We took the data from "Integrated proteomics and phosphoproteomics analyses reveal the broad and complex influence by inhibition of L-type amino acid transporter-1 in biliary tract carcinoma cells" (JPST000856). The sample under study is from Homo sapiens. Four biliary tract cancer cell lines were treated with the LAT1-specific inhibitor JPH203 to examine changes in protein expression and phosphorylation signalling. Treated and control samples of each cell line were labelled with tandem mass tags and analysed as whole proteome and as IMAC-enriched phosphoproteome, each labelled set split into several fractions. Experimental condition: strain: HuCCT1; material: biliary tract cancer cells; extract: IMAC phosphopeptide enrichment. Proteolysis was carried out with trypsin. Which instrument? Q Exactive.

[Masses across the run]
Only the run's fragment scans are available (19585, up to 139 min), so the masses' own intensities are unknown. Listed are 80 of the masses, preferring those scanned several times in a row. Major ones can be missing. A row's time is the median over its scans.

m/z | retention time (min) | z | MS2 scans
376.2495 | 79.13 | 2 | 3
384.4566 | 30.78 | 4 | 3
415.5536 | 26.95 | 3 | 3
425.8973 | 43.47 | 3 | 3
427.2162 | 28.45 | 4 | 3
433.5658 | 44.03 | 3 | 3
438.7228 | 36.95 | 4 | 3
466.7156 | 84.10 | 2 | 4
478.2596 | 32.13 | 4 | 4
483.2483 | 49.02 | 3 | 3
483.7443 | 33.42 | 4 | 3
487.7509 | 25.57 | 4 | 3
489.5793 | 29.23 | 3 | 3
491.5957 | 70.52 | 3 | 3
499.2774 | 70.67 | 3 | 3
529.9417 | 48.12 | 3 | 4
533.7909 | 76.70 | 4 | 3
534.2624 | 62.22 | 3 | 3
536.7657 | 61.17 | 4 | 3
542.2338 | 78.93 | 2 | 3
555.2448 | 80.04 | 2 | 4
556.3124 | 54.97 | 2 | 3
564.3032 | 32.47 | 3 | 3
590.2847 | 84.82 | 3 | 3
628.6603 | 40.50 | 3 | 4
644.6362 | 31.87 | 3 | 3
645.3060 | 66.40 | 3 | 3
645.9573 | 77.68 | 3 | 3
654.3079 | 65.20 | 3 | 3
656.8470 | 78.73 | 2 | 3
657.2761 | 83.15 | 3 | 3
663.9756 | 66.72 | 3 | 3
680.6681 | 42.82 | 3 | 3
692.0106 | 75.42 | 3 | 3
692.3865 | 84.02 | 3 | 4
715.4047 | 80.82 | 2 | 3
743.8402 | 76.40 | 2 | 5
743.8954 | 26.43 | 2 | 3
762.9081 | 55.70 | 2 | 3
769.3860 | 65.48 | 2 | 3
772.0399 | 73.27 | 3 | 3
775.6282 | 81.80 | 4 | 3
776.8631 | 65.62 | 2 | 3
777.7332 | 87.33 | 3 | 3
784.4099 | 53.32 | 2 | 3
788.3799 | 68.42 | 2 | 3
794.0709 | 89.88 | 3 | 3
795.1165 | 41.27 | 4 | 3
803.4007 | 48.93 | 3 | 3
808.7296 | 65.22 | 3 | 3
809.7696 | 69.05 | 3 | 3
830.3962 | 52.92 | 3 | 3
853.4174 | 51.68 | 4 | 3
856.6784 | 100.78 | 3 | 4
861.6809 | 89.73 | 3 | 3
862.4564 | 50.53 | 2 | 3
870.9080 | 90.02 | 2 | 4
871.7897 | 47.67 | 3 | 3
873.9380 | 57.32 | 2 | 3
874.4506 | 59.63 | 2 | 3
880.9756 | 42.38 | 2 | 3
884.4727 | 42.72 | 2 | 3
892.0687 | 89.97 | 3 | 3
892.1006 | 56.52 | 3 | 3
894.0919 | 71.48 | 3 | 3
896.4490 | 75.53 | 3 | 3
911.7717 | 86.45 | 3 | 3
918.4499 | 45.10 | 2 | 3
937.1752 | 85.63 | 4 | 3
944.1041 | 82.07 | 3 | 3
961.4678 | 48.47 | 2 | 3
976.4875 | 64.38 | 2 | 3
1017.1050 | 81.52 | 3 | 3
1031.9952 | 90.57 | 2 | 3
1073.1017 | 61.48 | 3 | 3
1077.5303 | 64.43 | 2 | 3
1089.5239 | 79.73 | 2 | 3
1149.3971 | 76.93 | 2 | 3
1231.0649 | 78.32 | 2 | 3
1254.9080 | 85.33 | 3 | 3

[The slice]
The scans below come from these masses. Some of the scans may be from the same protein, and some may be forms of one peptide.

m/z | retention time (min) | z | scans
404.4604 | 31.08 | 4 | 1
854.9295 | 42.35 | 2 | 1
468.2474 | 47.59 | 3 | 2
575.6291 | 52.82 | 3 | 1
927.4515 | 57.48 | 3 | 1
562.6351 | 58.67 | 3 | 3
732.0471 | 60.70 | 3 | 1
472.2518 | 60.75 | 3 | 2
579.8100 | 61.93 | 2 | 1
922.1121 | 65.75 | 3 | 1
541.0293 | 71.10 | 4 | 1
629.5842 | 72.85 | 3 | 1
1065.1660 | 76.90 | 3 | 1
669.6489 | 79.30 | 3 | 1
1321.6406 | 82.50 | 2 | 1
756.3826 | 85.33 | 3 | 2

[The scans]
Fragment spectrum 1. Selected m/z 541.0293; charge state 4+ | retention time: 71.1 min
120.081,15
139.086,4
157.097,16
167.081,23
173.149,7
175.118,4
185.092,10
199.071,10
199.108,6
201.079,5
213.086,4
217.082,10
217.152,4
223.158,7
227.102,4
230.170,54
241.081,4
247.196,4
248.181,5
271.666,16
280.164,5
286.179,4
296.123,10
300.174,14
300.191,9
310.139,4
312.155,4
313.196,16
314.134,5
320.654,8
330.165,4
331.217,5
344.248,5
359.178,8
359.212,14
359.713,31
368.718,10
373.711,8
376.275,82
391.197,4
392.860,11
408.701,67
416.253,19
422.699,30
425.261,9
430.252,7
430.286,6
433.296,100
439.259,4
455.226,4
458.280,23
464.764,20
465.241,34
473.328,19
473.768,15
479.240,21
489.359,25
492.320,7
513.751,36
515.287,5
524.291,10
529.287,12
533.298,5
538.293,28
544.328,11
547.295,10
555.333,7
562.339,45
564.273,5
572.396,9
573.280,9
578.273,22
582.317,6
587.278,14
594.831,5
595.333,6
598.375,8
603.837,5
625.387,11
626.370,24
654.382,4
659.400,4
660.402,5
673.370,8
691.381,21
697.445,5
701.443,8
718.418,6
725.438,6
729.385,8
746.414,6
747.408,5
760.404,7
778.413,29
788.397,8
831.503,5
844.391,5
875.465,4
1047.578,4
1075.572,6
Ion assignments:
120.081: F immonium
157.097: PS-CO internal
167.081: PS-H2O internal
185.092: PS internal
199.071: SE-H2O internal
217.082: SE internal
217.152: y_2^2
230.170: cleaved tag
271.666: b_3-H3PO4^2
296.123: PSE-H2O internal
300.174: b_4-H3PO4^2
312.155: ISE-H2O internal
314.134: PSE internal
320.654: b_3^2
330.165: ISE internal
373.711: b_5-H3PO4^2
376.275: y_1
422.699: b_5^2
430.252: b_6-H3PO4^2
433.296: y_2
473.768: b_7-H3PO4^2
479.240: b_6^2
513.751: b_7-H2O^2
538.293: b_8-H3PO4^2
544.328: y_3-H2O
562.339: y_3
578.273: b_8-H2O^2
587.278: b_8^2
594.831: b_9-H3PO4^2
595.333: b_9-H3PO4^2 M+1
673.370: y_4-H2O
691.381: y_4
746.414: b_5-H3PO4
760.404: y_5-H2O
778.413: y_5
844.391: b_5
875.465: y_6
1075.572: b_8-H3PO4
Ranking:
- [+229.1629]-RSS[+79.9663]GFISELPSEEGK[+229.1629] [70%]
- [+229.1629]-RS[+79.9663]SGFISELPSEEGK[+229.1629] [25%]
Localization is not certain.
Protein: F-actin-uncapping protein LRRC16A (CARMIL1, Q5VZK9)

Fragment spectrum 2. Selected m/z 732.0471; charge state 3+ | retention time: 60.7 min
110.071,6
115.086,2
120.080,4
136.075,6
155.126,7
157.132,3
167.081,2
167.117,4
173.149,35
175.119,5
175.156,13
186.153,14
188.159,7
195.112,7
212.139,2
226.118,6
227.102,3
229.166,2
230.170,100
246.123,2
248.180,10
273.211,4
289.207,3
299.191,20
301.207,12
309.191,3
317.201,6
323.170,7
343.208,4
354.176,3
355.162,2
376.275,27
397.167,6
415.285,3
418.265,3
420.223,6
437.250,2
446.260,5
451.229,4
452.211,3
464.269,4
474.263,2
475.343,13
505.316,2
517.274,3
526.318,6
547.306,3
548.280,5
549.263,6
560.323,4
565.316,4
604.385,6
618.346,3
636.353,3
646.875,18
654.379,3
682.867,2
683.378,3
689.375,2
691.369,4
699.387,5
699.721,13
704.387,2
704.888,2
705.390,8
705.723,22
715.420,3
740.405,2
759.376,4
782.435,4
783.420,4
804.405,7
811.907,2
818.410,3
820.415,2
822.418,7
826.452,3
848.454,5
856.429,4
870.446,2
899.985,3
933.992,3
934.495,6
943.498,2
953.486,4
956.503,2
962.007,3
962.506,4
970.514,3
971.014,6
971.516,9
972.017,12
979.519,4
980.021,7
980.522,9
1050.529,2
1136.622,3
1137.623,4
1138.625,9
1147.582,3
Ion assignments:
120.080: F immonium
230.170: cleaved tag
289.207: a_1
317.201: b_1
376.275: y_1
446.260: b_2-H2O
464.269: b_2
475.343: y_2
547.306: b_3-H3PO4
604.385: y_3
618.346: b_4-H3PO4
646.875: y_7^2
689.375: b_5-H3PO4
699.387: p-H3PO4^3
704.387: y_8^2
704.888: y_8^2 M+1
715.420: y_4-H2O
804.405: b_6-H3PO4
848.454: y_5
Ranking:
- [+229.1629]-SFT[+79.9663]AADSK[+229.1629]DEEVK[+229.1629] [55%]
- [+229.1629]-SFTAADS[+79.9663]K[+229.1629]DEEVK[+229.1629] [20%]
- [+229.1629]-S[+79.9663]FTAADSK[+229.1629]DEEVK[+229.1629] [20%]
Localization is not certain.
Protein: Solute carrier family 66 member 2 (SLC66A2, Q8N2U9)

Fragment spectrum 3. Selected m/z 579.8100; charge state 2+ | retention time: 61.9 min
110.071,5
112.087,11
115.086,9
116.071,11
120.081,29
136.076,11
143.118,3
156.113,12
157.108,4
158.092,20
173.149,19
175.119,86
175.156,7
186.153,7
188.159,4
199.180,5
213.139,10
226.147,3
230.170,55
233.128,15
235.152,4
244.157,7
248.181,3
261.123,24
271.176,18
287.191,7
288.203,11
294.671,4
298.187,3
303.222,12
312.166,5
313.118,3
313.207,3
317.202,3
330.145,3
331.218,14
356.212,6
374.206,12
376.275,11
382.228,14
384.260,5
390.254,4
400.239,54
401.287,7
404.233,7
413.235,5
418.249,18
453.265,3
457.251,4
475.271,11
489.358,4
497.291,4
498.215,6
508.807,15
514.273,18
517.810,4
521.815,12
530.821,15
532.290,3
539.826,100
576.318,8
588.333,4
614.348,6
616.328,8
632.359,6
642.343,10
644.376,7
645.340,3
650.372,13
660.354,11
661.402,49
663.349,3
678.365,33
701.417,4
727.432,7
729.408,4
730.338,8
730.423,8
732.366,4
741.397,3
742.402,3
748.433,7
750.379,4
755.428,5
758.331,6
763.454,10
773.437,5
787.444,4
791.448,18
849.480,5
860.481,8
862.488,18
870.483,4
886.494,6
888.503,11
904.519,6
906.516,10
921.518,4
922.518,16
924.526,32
Ion assignments:
112.087: R-NH3 immonium
136.076: Y immonium
157.108: y_1-H2O
158.092: y_1-NH3
175.119: y_1
230.170: cleaved tag
271.176: y_2-NH3
288.203: y_2
303.222: a_1
331.218: b_1
374.206: PYI internal
384.260: y_3-NH3
400.239: b_2-H3PO4
401.287: y_3
497.291: b_3-H3PO4
498.215: b_2
530.821: p-H3PO4^2
644.376: y_5-NH3
660.354: b_4-H3PO4
661.402: y_5
730.338: a_4
730.423: y_6-H3PO4
758.331: b_4
773.437: b_5-H3PO4
Ranking:
- [+229.1629]-TS[+79.9663]PYILR [98%]
Protein: Centromere protein F (CENPF, P49454)

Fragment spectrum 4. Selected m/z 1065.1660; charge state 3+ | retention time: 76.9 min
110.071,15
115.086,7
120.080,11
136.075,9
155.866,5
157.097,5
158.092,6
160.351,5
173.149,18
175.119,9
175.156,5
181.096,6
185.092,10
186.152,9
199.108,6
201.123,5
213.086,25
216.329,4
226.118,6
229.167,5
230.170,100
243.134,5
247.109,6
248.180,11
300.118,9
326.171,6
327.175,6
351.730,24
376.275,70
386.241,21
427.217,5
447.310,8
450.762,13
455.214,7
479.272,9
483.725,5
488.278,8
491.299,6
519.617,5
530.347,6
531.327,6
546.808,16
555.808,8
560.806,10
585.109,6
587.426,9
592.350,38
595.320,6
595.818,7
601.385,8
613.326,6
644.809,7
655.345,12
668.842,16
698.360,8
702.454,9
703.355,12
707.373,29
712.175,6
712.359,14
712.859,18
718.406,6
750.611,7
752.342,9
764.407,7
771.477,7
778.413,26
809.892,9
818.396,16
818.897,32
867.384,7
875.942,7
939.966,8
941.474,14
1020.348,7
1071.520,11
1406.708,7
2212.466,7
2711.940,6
Ion assignments:
120.080: F immonium
136.075: Y immonium
230.170: cleaved tag
300.118: SPD internal
326.171: PDL internal
351.730: b_2^2
376.275: y_1
386.241: b_3-H3PO4^2
450.762: b_4-H3PO4^2
455.214: PDLE internal
479.272: b_5-H3PO4^2
491.299: y_2
560.806: b_6-H3PO4^2
587.426: b_1
592.350: y_3
668.842: b_8-H3PO4^2
702.454: b_2
707.373: y_4
712.359: b_9-H3PO4^2
712.859: b_9-H3PO4^2 M+1
752.342: b_9-H2O^2
771.477: b_3-H3PO4
778.413: y_5
818.396: b_11-H3PO4^2
818.897: b_11-H3PO4^2 M+1
867.384: b_11^2
941.474: y_6
Ranking:
- [+229.1629]-K[+229.1629]DS[+79.9663]EGYSESPDLEFEYADTDK[+229.1629] at M+1 [99%]
Protein: Striatin-interacting protein 1 (STRIP1, Q5VSL9)

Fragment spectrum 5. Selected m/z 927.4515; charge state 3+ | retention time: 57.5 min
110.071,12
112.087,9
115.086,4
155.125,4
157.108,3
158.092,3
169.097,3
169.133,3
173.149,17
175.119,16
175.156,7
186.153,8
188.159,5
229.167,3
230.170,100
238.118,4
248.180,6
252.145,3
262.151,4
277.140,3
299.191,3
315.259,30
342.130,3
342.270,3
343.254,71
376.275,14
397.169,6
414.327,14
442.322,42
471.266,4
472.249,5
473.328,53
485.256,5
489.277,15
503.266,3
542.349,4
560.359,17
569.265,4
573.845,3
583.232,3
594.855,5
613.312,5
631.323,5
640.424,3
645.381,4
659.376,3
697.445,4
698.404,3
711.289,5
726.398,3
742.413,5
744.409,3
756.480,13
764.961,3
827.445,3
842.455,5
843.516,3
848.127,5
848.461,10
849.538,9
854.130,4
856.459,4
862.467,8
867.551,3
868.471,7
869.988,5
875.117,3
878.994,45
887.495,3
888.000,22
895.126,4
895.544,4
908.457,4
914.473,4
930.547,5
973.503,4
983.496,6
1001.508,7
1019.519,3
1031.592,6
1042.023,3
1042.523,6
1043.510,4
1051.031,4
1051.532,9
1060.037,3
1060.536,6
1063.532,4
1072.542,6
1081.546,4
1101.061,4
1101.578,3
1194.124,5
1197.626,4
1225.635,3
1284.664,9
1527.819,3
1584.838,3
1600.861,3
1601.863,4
Ion assignments:
110.071: H immonium
112.087: R-NH3 immonium
157.108: y_1-H2O
158.092: y_1-NH3
175.119: y_1
230.170: cleaved tag
262.151: y_2
315.259: a_1
343.254: b_1
414.327: a_2
442.322: b_2
471.266: y_4-H2O
472.249: y_4-NH3
489.277: y_4
594.855: b_9^2
640.424: b_4
659.376: b_10^2
697.445: b_5
711.289: PVRY[+79.9663]D internal
742.413: b_12-H3PO4^2
867.551: a_7
895.544: b_7
Ranking:
- [+229.1629]-LVPTGPTHREPS[+79.9663]PVRY[+79.9663]DNLSR [95%]
Protein: Palmitoyltransferase ZDHHC5 (ZDHHC5, Q9C0B5)

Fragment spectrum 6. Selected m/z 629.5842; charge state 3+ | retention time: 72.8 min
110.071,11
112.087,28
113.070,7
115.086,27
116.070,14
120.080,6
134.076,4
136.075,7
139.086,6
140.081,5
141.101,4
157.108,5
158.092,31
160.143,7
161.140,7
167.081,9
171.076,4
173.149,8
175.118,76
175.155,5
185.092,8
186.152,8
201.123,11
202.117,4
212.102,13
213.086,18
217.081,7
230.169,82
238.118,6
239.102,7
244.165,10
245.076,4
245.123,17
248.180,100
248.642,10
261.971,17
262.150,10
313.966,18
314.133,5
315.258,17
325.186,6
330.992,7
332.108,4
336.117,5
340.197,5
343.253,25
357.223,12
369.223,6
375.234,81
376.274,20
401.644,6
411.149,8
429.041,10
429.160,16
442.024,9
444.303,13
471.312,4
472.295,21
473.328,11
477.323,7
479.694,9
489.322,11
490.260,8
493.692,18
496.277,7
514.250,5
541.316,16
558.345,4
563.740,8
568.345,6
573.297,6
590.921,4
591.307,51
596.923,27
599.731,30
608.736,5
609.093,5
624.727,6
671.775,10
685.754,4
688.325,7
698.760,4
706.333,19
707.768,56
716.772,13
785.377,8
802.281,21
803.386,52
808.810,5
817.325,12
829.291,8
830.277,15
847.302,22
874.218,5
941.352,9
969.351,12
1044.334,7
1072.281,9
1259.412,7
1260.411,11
Ion assignments: nothing assigned
Ranking: no peptide assigned

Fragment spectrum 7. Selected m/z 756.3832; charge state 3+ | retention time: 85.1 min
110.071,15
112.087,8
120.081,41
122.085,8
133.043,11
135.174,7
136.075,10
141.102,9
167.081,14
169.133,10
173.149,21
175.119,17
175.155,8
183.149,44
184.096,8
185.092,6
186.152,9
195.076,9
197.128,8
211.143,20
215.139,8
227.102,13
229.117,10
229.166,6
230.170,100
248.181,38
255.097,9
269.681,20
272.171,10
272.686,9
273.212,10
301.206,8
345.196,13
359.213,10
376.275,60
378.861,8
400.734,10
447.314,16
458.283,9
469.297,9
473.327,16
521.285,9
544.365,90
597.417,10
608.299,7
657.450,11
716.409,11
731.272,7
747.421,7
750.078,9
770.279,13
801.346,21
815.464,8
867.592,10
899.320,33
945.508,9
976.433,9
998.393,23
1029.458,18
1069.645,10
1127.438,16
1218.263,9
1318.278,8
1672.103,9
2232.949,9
Ion assignments:
133.043: C(cam) immonium
230.170: cleaved tag
272.686: y_3^2
376.275: y_1
447.314: y_2
544.365: y_3
657.450: y_4
770.279: b_4
801.346: b_5-H3PO4
867.592: y_6
899.320: b_5
998.393: b_6
1029.458: b_7-H3PO4
1127.438: b_7
Ranking:
- [+229.1629]-S[+79.9663]DEEEVELC[+57.0215]PILPAK[+229.1629] [90%]
- [+229.1629]-DS[+79.9663]EEEVELC[+57.0215]PILPAK[+229.1629] [5%]
Two adjacent residues could be the other way round.
Protein: Nucleoplasmin-3 (NPM3, O75607)

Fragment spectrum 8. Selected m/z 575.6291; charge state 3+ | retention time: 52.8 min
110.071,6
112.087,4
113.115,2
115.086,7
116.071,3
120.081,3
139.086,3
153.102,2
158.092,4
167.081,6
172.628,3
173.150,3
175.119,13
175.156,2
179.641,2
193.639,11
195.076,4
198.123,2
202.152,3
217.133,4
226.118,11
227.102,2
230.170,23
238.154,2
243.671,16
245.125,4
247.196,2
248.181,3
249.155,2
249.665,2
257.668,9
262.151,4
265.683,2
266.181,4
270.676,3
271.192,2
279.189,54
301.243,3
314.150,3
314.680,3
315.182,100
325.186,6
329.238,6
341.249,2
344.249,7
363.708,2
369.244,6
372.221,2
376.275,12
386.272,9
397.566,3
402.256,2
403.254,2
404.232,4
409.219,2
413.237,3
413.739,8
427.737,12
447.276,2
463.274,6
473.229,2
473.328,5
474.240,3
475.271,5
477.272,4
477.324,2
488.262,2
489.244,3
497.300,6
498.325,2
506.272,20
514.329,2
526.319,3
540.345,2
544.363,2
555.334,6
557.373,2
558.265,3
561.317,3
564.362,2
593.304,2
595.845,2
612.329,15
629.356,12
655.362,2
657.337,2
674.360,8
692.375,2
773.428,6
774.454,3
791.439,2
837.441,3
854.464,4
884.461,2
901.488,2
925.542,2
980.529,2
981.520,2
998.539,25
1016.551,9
Ion assignments:
112.087: R-NH3 immonium
120.081: F immonium
158.092: y_1-NH3
175.119: y_1
193.639: b_1^2
198.123: PQ-CO internal
226.118: PQ internal
230.170: cleaved tag
245.125: y_2-NH3
249.155: b_2-NH3^2
257.668: b_2^2
262.151: y_2
315.182: b_3^2
325.186: PQV internal
363.708: b_4^2
386.272: b_1
409.219: y_3
427.737: b_5^2
477.272: b_6^2
488.262: y_4-H2O
489.244: y_4-NH3
497.300: b_2-NH3
506.272: y_4
514.329: b_2
561.317: b_8-H3PO4^2
612.329: b_3-NH3
629.356: b_3
674.360: y_6-H3PO4
773.428: y_7-H3PO4
837.441: b_5-NH3
854.464: b_5
901.488: y_8-H3PO4
998.539: y_9-H3PO4
Ranking:
- [+229.1629]-RQDPQVVS[+79.9663]PFSR [99%]
Protein: Transcriptional repressor NF-X1 (NFX1, Q12986)

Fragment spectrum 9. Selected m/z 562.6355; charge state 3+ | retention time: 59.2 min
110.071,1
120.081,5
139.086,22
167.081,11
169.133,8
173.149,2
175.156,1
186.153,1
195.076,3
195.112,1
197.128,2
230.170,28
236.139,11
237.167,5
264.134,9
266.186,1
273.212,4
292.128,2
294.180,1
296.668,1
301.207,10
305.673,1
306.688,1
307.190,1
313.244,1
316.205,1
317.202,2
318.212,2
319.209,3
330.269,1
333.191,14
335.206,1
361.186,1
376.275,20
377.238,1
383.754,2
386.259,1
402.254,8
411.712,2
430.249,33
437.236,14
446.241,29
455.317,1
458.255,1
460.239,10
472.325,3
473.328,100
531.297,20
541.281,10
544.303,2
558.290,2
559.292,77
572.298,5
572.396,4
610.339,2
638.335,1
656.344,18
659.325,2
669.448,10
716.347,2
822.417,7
Ion assignments:
169.133: PV-CO internal
195.112: PP internal
197.128: PV internal
230.170: cleaved tag
237.167: y_2^2
273.212: a_1
294.180: PPV internal
301.207: b_1
376.275: y_1
383.754: y_5^2
402.254: a_2
430.249: b_2
455.317: y_2-H2O
473.328: y_2
531.297: a_3
541.281: b_3-H2O
559.292: b_3
572.396: y_3
638.335: b_4-H2O
656.344: b_4
669.448: y_4
822.417: b_6-H3PO4
Ranking:
- [+229.1629]-AEEPPS[+79.9663]PPVPK[+229.1629] [99%]
Protein: DDB1- and CUL4-associated factor 5 (DCAF5, Q96JK2)

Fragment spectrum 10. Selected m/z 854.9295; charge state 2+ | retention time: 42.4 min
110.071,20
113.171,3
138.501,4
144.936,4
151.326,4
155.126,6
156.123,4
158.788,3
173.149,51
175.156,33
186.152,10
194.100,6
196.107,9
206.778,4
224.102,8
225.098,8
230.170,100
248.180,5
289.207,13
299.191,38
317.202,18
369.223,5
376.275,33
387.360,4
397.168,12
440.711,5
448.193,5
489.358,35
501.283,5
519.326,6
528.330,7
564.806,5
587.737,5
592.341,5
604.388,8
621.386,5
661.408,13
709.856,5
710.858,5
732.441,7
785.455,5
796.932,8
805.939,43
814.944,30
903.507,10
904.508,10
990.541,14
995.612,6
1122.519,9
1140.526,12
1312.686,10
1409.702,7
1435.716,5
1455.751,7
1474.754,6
Ion assignments:
110.071: H immonium
230.170: cleaved tag
376.275: y_1
397.168: b_1
489.358: y_2
604.388: y_3
661.408: y_4
732.441: y_5
903.507: y_7
904.508: y_7 M+1
990.541: y_8
Ranking:
- [+229.1629]-S[+79.9663]PSHSGNAGDLK[+229.1629] at M+1 [90%]
- [+229.1629]-SPS[+79.9663]HSGNAGDLK[+229.1629] at M+1 [5%]
Localization is not certain.
Protein: Protein bicaudal C homolog 1 (BICC1, Q9H694)

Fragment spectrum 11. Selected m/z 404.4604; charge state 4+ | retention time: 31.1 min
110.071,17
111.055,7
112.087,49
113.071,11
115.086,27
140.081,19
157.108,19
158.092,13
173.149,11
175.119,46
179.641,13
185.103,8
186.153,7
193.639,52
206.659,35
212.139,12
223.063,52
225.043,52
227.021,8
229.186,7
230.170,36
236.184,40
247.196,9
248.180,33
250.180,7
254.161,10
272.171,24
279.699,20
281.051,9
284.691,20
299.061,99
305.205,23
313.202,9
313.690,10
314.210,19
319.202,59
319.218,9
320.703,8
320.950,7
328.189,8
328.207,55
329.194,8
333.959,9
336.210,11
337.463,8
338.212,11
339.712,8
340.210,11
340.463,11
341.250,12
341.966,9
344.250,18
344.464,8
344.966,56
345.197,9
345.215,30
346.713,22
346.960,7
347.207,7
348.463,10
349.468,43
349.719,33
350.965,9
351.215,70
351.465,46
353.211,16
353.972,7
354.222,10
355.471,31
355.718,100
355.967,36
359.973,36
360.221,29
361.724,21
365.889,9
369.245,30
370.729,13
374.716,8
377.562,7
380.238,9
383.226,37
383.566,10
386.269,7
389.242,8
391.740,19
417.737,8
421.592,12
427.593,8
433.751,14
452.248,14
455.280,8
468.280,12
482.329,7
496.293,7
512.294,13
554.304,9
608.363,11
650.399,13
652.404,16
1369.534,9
Ion assignments:
112.087: R-NH3 immonium
157.108: y_1-H2O
158.092: y_1-NH3
175.119: y_1
193.639: b_1^2
230.170: cleaved tag
250.180: b_2^2
254.161: y_2-H2O
272.171: y_2
284.691: b_3-H3PO4^2
383.226: y_6-NH3^2
386.269: b_1
391.740: y_6^2
482.329: b_2-NH3
512.294: y_4-NH3
Ranking:
- [+229.1629]-RLS[+79.9663]S[+79.9663]PRTRPR [85%]
Protein: Serine/threonine-protein kinase PRP4 homolog (PRP4K, Q13523)

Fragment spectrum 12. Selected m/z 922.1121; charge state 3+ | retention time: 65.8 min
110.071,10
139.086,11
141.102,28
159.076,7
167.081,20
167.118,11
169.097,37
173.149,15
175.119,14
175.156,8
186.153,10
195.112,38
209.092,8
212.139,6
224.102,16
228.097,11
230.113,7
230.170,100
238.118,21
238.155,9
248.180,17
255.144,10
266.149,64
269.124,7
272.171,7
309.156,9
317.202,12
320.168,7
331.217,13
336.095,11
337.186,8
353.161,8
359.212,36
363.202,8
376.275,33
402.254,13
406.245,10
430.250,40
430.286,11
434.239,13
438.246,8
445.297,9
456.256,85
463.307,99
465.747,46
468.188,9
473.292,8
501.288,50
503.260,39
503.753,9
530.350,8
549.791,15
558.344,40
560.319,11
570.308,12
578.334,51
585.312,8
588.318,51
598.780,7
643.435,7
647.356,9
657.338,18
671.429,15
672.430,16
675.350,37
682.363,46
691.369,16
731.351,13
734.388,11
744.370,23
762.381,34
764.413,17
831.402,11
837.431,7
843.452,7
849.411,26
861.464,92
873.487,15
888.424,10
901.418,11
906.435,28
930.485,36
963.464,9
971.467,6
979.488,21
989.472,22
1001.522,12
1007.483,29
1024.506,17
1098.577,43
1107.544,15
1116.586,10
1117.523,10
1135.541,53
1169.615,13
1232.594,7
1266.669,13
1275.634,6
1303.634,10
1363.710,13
Ion assignments:
141.102: PA-CO internal
159.076: AS internal
167.118: PP-CO internal
169.097: PA internal
195.112: PP internal
230.113: TQ internal
230.170: cleaved tag
266.149: PAP internal
331.217: a_1
336.095: PAS[+79.9663] internal
337.186: APPA internal
359.212: b_1
363.202: PAPP internal
376.275: y_1
402.254: a_2
430.250: b_2
434.239: PAPPA internal
445.297: y_2-H2O
463.307: y_2
465.747: y_6-H3PO4^2
473.292: a_3
501.288: b_3
549.791: y_8-H3PO4^2
560.319: y_3-H2O
570.308: b_4-H2O
578.334: y_3
585.312: y_9-H3PO4^2
588.318: b_4
598.780: y_8^2
647.356: a_5
657.338: b_5-H2O
675.350: b_5
682.363: y_11-H3PO4^2
731.351: y_11^2
734.388: a_6
744.370: b_6-H2O
762.381: b_6
764.413: y_4
831.402: b_7-H2O
843.452: y_5-H2O
849.411: b_7
861.464: y_5
888.424: b_8-H2O
906.435: b_8
930.485: y_6-H3PO4
979.488: a_9
989.472: b_9-H2O
1001.522: y_7-H3PO4
1007.483: b_9
1098.577: y_8-H3PO4
1107.544: a_10
1117.523: b_10-H2O
1135.541: b_10
1169.615: y_9-H3PO4
1232.594: b_11
1266.669: y_10-H3PO4
1275.634: a_12
1303.634: b_12
1363.710: y_11-H3PO4
Ranking:
- [+229.1629]-EAASSSSGTQPAPPAPAS[+79.9663]PWDSK[+229.1629] [99%]
Protein: Splicing factor, arginine/serine-rich 19 (SCAF1, Q9H7N4)

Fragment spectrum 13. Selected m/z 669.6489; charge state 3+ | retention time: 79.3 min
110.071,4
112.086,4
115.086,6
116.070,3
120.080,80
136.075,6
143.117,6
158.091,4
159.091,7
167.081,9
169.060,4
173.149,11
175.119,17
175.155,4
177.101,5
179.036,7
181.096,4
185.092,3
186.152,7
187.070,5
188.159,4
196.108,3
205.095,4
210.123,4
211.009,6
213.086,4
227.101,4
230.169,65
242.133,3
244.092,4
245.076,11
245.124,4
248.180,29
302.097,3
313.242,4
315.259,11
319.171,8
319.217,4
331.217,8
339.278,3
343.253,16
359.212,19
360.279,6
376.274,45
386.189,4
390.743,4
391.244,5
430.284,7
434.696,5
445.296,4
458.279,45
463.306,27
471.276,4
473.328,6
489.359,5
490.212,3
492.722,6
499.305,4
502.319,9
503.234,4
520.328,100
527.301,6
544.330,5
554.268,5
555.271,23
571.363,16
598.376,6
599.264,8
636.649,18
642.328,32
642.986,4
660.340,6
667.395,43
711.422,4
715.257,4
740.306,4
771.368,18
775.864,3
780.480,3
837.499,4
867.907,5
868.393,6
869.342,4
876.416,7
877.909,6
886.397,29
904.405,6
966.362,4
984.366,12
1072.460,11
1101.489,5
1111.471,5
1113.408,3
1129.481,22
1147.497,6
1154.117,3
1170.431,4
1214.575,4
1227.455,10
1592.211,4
Ion assignments:
120.080: F immonium
169.060: EG-H2O internal
177.101: FG-CO internal
187.070: EG internal
205.095: FG internal
230.169: cleaved tag
244.092: EGG internal
245.076: DE internal
302.097: DEG internal
315.259: a_1
343.253: b_1
376.274: y_1
390.743: y_5^2
430.284: a_2
445.296: y_2-H2O
458.279: b_2
463.306: y_2
502.319: y_3-H2O
520.328: y_3
527.301: b_3-H3PO4
642.328: b_4-H3PO4
667.395: y_4
740.306: b_4
771.368: b_5-H3PO4
780.480: y_5
837.499: y_6
869.342: b_5
886.397: b_6-H3PO4
966.362: b_6-H2O
984.366: b_6
1072.460: b_8-H3PO4
1113.408: b_7
1129.481: b_9-H3PO4
1170.431: b_8
1227.455: b_9
Ranking:
- [+229.1629]-IDS[+79.9663]DEDEGGLFGSK[+229.1629] [99%]
Protein: U3 small nucleolar ribonucleoprotein protein MPP10 (MPHOSPH10, O00566)

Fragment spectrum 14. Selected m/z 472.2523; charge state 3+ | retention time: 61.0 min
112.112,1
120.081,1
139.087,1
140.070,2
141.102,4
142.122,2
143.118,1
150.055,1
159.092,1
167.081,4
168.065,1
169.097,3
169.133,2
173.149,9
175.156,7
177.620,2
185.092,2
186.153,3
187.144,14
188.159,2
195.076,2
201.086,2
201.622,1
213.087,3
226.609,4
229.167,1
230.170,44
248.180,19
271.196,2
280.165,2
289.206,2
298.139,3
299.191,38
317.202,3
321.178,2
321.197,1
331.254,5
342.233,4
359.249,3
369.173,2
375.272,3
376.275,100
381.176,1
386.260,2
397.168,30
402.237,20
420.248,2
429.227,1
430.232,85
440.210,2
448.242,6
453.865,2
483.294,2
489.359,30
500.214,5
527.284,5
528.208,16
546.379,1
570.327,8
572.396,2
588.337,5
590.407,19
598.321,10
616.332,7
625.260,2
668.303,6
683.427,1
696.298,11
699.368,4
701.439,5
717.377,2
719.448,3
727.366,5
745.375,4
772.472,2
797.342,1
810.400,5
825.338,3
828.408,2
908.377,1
Ion assignments:
141.102: PA-CO internal
169.097: PA internal
201.086: AE internal
230.170: cleaved tag
298.139: PAE internal
359.249: y_1-NH3
369.173: a_1
376.275: y_1
397.168: b_1
430.232: b_2-H3PO4
489.359: y_2
500.214: a_2
527.284: b_3-H3PO4
528.208: b_2
572.396: y_3-H2O
590.407: y_3
598.321: b_4-H3PO4
625.260: b_3
668.303: a_4
696.298: b_4
701.439: y_4-H2O
719.448: y_4
727.366: b_5-H3PO4
772.472: y_5-H2O
797.342: a_5
825.338: b_5
828.408: b_6-H3PO4
908.377: b_6-H2O
Ranking:
- [+229.1629]-S[+79.9663]MPAETIK[+229.1629] [99%]
Protein: Protein bicaudal C homolog 1 (BICC1, Q9H694)

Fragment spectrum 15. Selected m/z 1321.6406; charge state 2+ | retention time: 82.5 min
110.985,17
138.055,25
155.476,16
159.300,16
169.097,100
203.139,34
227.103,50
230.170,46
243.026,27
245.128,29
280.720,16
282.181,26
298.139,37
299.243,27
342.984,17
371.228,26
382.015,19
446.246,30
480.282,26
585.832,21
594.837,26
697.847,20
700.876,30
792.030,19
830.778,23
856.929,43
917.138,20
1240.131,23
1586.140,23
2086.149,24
Ion assignments:
203.139: y_2
230.170: cleaved tag
371.228: y_4
446.246: b_2
700.876: b_10-H3PO4^2
Ranking:
- [+229.1629]-TDK[+229.1629]S[+79.9663]SASAPDVDDPEAFPALA [25%]
- [+229.1629]-TDK[+229.1629]SS[+79.9663]ASAPDVDDPEAFPALA [20%]
- [+229.1629]-TDK[+229.1629]SSAS[+79.9663]APDVDDPEAFPALA [15%]
Localization is not certain.
Protein: SERPINE1 mRNA-binding protein 1 (SERBP1, Q8NC51), if the peptide is right

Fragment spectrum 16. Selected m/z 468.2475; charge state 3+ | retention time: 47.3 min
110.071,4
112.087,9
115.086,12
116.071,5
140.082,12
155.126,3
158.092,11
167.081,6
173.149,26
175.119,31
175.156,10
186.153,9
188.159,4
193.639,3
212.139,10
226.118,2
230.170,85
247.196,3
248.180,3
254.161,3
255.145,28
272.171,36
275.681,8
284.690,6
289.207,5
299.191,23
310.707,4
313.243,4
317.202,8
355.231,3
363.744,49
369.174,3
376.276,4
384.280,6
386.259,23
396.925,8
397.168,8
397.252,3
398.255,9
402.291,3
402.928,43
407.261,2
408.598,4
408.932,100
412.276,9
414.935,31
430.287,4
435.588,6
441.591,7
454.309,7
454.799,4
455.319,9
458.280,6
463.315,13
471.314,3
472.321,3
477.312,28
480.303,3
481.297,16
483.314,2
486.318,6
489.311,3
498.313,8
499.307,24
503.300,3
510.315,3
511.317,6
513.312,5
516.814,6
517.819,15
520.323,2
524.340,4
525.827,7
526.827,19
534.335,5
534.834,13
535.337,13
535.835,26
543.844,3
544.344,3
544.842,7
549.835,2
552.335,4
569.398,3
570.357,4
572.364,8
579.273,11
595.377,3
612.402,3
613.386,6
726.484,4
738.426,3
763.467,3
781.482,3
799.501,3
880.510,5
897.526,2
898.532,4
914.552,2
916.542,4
Ion assignments:
112.087: R-NH3 immonium
158.092: y_1-NH3
175.119: y_1
230.170: cleaved tag
254.161: y_2-H2O
255.145: y_2-NH3
272.171: y_2
355.231: y_4-NH3^2
363.744: y_4^2
369.174: a_1
397.168: b_1
398.255: y_5-H3PO4^2
412.276: b_2-H3PO4
435.588: p-H3PO4^3
454.799: y_6-H3PO4^2
579.273: b_3-H3PO4
612.402: y_3-NH3
726.484: y_4
Ranking:
- [+229.1629]-S[+79.9663]LS[+79.9663]PK[+229.1629]PR [99%]
Protein: Serine/threonine-protein kinase PRP4 homolog (PRP4K, Q13523)

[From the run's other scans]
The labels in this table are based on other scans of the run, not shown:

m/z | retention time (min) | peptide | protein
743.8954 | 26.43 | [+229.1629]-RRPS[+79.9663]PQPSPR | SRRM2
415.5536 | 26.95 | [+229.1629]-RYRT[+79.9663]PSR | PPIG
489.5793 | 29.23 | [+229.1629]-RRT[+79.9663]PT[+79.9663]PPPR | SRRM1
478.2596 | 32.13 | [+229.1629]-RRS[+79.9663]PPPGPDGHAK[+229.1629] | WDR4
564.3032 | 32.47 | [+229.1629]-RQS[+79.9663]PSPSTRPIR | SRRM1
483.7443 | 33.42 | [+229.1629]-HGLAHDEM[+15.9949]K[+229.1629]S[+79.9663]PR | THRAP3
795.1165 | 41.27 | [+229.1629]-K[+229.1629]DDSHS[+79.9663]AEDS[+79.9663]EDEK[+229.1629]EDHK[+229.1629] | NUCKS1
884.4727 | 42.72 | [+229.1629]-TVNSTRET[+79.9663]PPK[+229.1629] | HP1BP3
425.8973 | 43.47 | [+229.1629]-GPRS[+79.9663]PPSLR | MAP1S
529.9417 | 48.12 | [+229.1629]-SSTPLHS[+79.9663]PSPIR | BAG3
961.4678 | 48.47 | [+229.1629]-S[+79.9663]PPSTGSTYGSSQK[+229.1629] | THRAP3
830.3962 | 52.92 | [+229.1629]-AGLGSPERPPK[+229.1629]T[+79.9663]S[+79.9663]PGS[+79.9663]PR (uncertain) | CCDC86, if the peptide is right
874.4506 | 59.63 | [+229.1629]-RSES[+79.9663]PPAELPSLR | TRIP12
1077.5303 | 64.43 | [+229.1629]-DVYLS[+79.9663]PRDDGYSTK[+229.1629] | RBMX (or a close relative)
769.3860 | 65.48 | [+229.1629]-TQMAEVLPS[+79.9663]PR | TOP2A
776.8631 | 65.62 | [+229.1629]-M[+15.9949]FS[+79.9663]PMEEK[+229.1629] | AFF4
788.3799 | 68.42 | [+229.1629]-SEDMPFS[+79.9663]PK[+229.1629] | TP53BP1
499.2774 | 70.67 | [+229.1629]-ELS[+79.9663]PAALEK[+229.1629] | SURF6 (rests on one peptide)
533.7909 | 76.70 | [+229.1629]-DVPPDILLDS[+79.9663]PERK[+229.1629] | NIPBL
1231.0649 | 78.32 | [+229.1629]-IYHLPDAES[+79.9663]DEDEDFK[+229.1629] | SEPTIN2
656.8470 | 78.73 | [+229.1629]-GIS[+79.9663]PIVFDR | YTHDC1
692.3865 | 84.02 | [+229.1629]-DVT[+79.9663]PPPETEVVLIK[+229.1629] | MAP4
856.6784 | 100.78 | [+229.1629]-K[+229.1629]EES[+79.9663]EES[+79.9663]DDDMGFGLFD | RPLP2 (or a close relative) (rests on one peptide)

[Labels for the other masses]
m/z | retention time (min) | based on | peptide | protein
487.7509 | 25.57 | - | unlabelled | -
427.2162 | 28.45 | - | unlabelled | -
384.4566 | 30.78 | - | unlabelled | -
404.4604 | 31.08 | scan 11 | [+229.1629]-RLS[+79.9663]S[+79.9663]PRTRPR | PRP4K
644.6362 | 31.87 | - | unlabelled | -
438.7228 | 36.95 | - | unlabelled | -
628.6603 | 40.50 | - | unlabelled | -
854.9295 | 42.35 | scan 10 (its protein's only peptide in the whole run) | [+229.1629]-S[+79.9663]PSHSGNAGDLK[+229.1629] at M+1 (site uncertain) | BICC1 (rests on one peptide)
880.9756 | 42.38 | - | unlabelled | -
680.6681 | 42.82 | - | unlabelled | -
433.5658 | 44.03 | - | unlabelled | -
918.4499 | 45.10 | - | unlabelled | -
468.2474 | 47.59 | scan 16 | [+229.1629]-S[+79.9663]LS[+79.9663]PK[+229.1629]PR | PRP4K
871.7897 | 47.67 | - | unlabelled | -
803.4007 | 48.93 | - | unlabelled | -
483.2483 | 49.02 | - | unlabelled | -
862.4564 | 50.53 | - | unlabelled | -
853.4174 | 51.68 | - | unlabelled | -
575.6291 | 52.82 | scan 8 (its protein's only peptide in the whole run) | [+229.1629]-RQDPQVVS[+79.9663]PFSR | NFX1 (rests on one peptide)
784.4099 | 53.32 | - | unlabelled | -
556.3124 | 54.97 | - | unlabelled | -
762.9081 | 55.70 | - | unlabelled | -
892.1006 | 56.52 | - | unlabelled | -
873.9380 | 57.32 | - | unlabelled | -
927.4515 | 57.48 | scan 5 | [+229.1629]-LVPTGPTHREPS[+79.9663]PVRY[+79.9663]DNLSR | ZDHHC5
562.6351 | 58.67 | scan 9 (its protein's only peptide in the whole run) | [+229.1629]-AEEPPS[+79.9663]PPVPK[+229.1629] | DCAF5 (rests on one peptide)
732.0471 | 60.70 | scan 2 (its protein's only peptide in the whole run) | [+229.1629]-SFT[+79.9663]AADSK[+229.1629]DEEVK[+229.1629] (site uncertain) | SLC66A2 (rests on one peptide)
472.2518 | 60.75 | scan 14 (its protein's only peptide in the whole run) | [+229.1629]-S[+79.9663]MPAETIK[+229.1629] | BICC1 (rests on one peptide)
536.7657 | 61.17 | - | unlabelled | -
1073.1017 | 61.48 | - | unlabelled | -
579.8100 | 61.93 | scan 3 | [+229.1629]-TS[+79.9663]PYILR | CENPF
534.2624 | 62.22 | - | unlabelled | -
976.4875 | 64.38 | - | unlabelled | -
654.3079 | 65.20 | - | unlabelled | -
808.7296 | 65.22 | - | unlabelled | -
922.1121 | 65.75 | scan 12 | [+229.1629]-EAASSSSGTQPAPPAPAS[+79.9663]PWDSK[+229.1629] | SCAF1
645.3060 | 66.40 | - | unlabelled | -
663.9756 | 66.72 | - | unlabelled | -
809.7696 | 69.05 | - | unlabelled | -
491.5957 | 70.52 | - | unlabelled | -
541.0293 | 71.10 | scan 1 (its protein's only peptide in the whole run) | [+229.1629]-RSS[+79.9663]GFISELPSEEGK[+229.1629] (site uncertain) | CARMIL1 (rests on one peptide)
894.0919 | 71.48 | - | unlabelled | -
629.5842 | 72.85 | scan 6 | unlabelled | -
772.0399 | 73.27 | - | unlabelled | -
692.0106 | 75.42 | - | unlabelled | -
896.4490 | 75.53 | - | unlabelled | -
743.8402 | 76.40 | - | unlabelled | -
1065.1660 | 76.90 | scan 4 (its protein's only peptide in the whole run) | [+229.1629]-K[+229.1629]DS[+79.9663]EGYSESPDLEFEYADTDK[+229.1629] at M+1 | STRIP1 (rests on one peptide)
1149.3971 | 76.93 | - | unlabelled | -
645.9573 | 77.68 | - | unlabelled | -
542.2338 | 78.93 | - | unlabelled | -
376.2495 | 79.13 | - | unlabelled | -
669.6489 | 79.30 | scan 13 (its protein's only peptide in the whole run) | [+229.1629]-IDS[+79.9663]DEDEGGLFGSK[+229.1629] | MPHOSPH10 (rests on one peptide)
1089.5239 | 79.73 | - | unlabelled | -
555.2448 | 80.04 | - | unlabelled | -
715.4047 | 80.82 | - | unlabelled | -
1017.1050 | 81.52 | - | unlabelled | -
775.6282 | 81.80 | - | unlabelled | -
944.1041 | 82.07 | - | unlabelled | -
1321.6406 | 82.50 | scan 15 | [+229.1629]-TDK[+229.1629]S[+79.9663]SASAPDVDDPEAFPALA (only a guess) | SERBP1, if the peptide is right
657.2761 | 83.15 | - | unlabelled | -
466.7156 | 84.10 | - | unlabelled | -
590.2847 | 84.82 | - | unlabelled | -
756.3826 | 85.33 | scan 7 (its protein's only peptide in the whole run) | [+229.1629]-S[+79.9663]DEEEVELC[+57.0215]PILPAK[+229.1629] | NPM3 (rests on one peptide)
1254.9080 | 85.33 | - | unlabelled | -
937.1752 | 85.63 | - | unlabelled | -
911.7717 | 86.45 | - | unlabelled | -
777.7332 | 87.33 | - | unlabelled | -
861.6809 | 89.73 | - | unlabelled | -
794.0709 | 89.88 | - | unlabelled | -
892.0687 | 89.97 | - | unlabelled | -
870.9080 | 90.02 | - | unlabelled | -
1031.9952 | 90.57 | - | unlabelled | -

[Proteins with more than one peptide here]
- Scans 10 and 14: 2 peptides of Protein bicaudal C homolog 1 (BICC1, Q9H694). These scans cover residues 633-644 and 766-773 of its 974 residues.
- Scans 11 and 16: 2 peptides of Serine/threonine-protein kinase PRP4 homolog (PRP4K, Q13523). These scans cover residues 354-360 and 408-417 of its 1007 residues.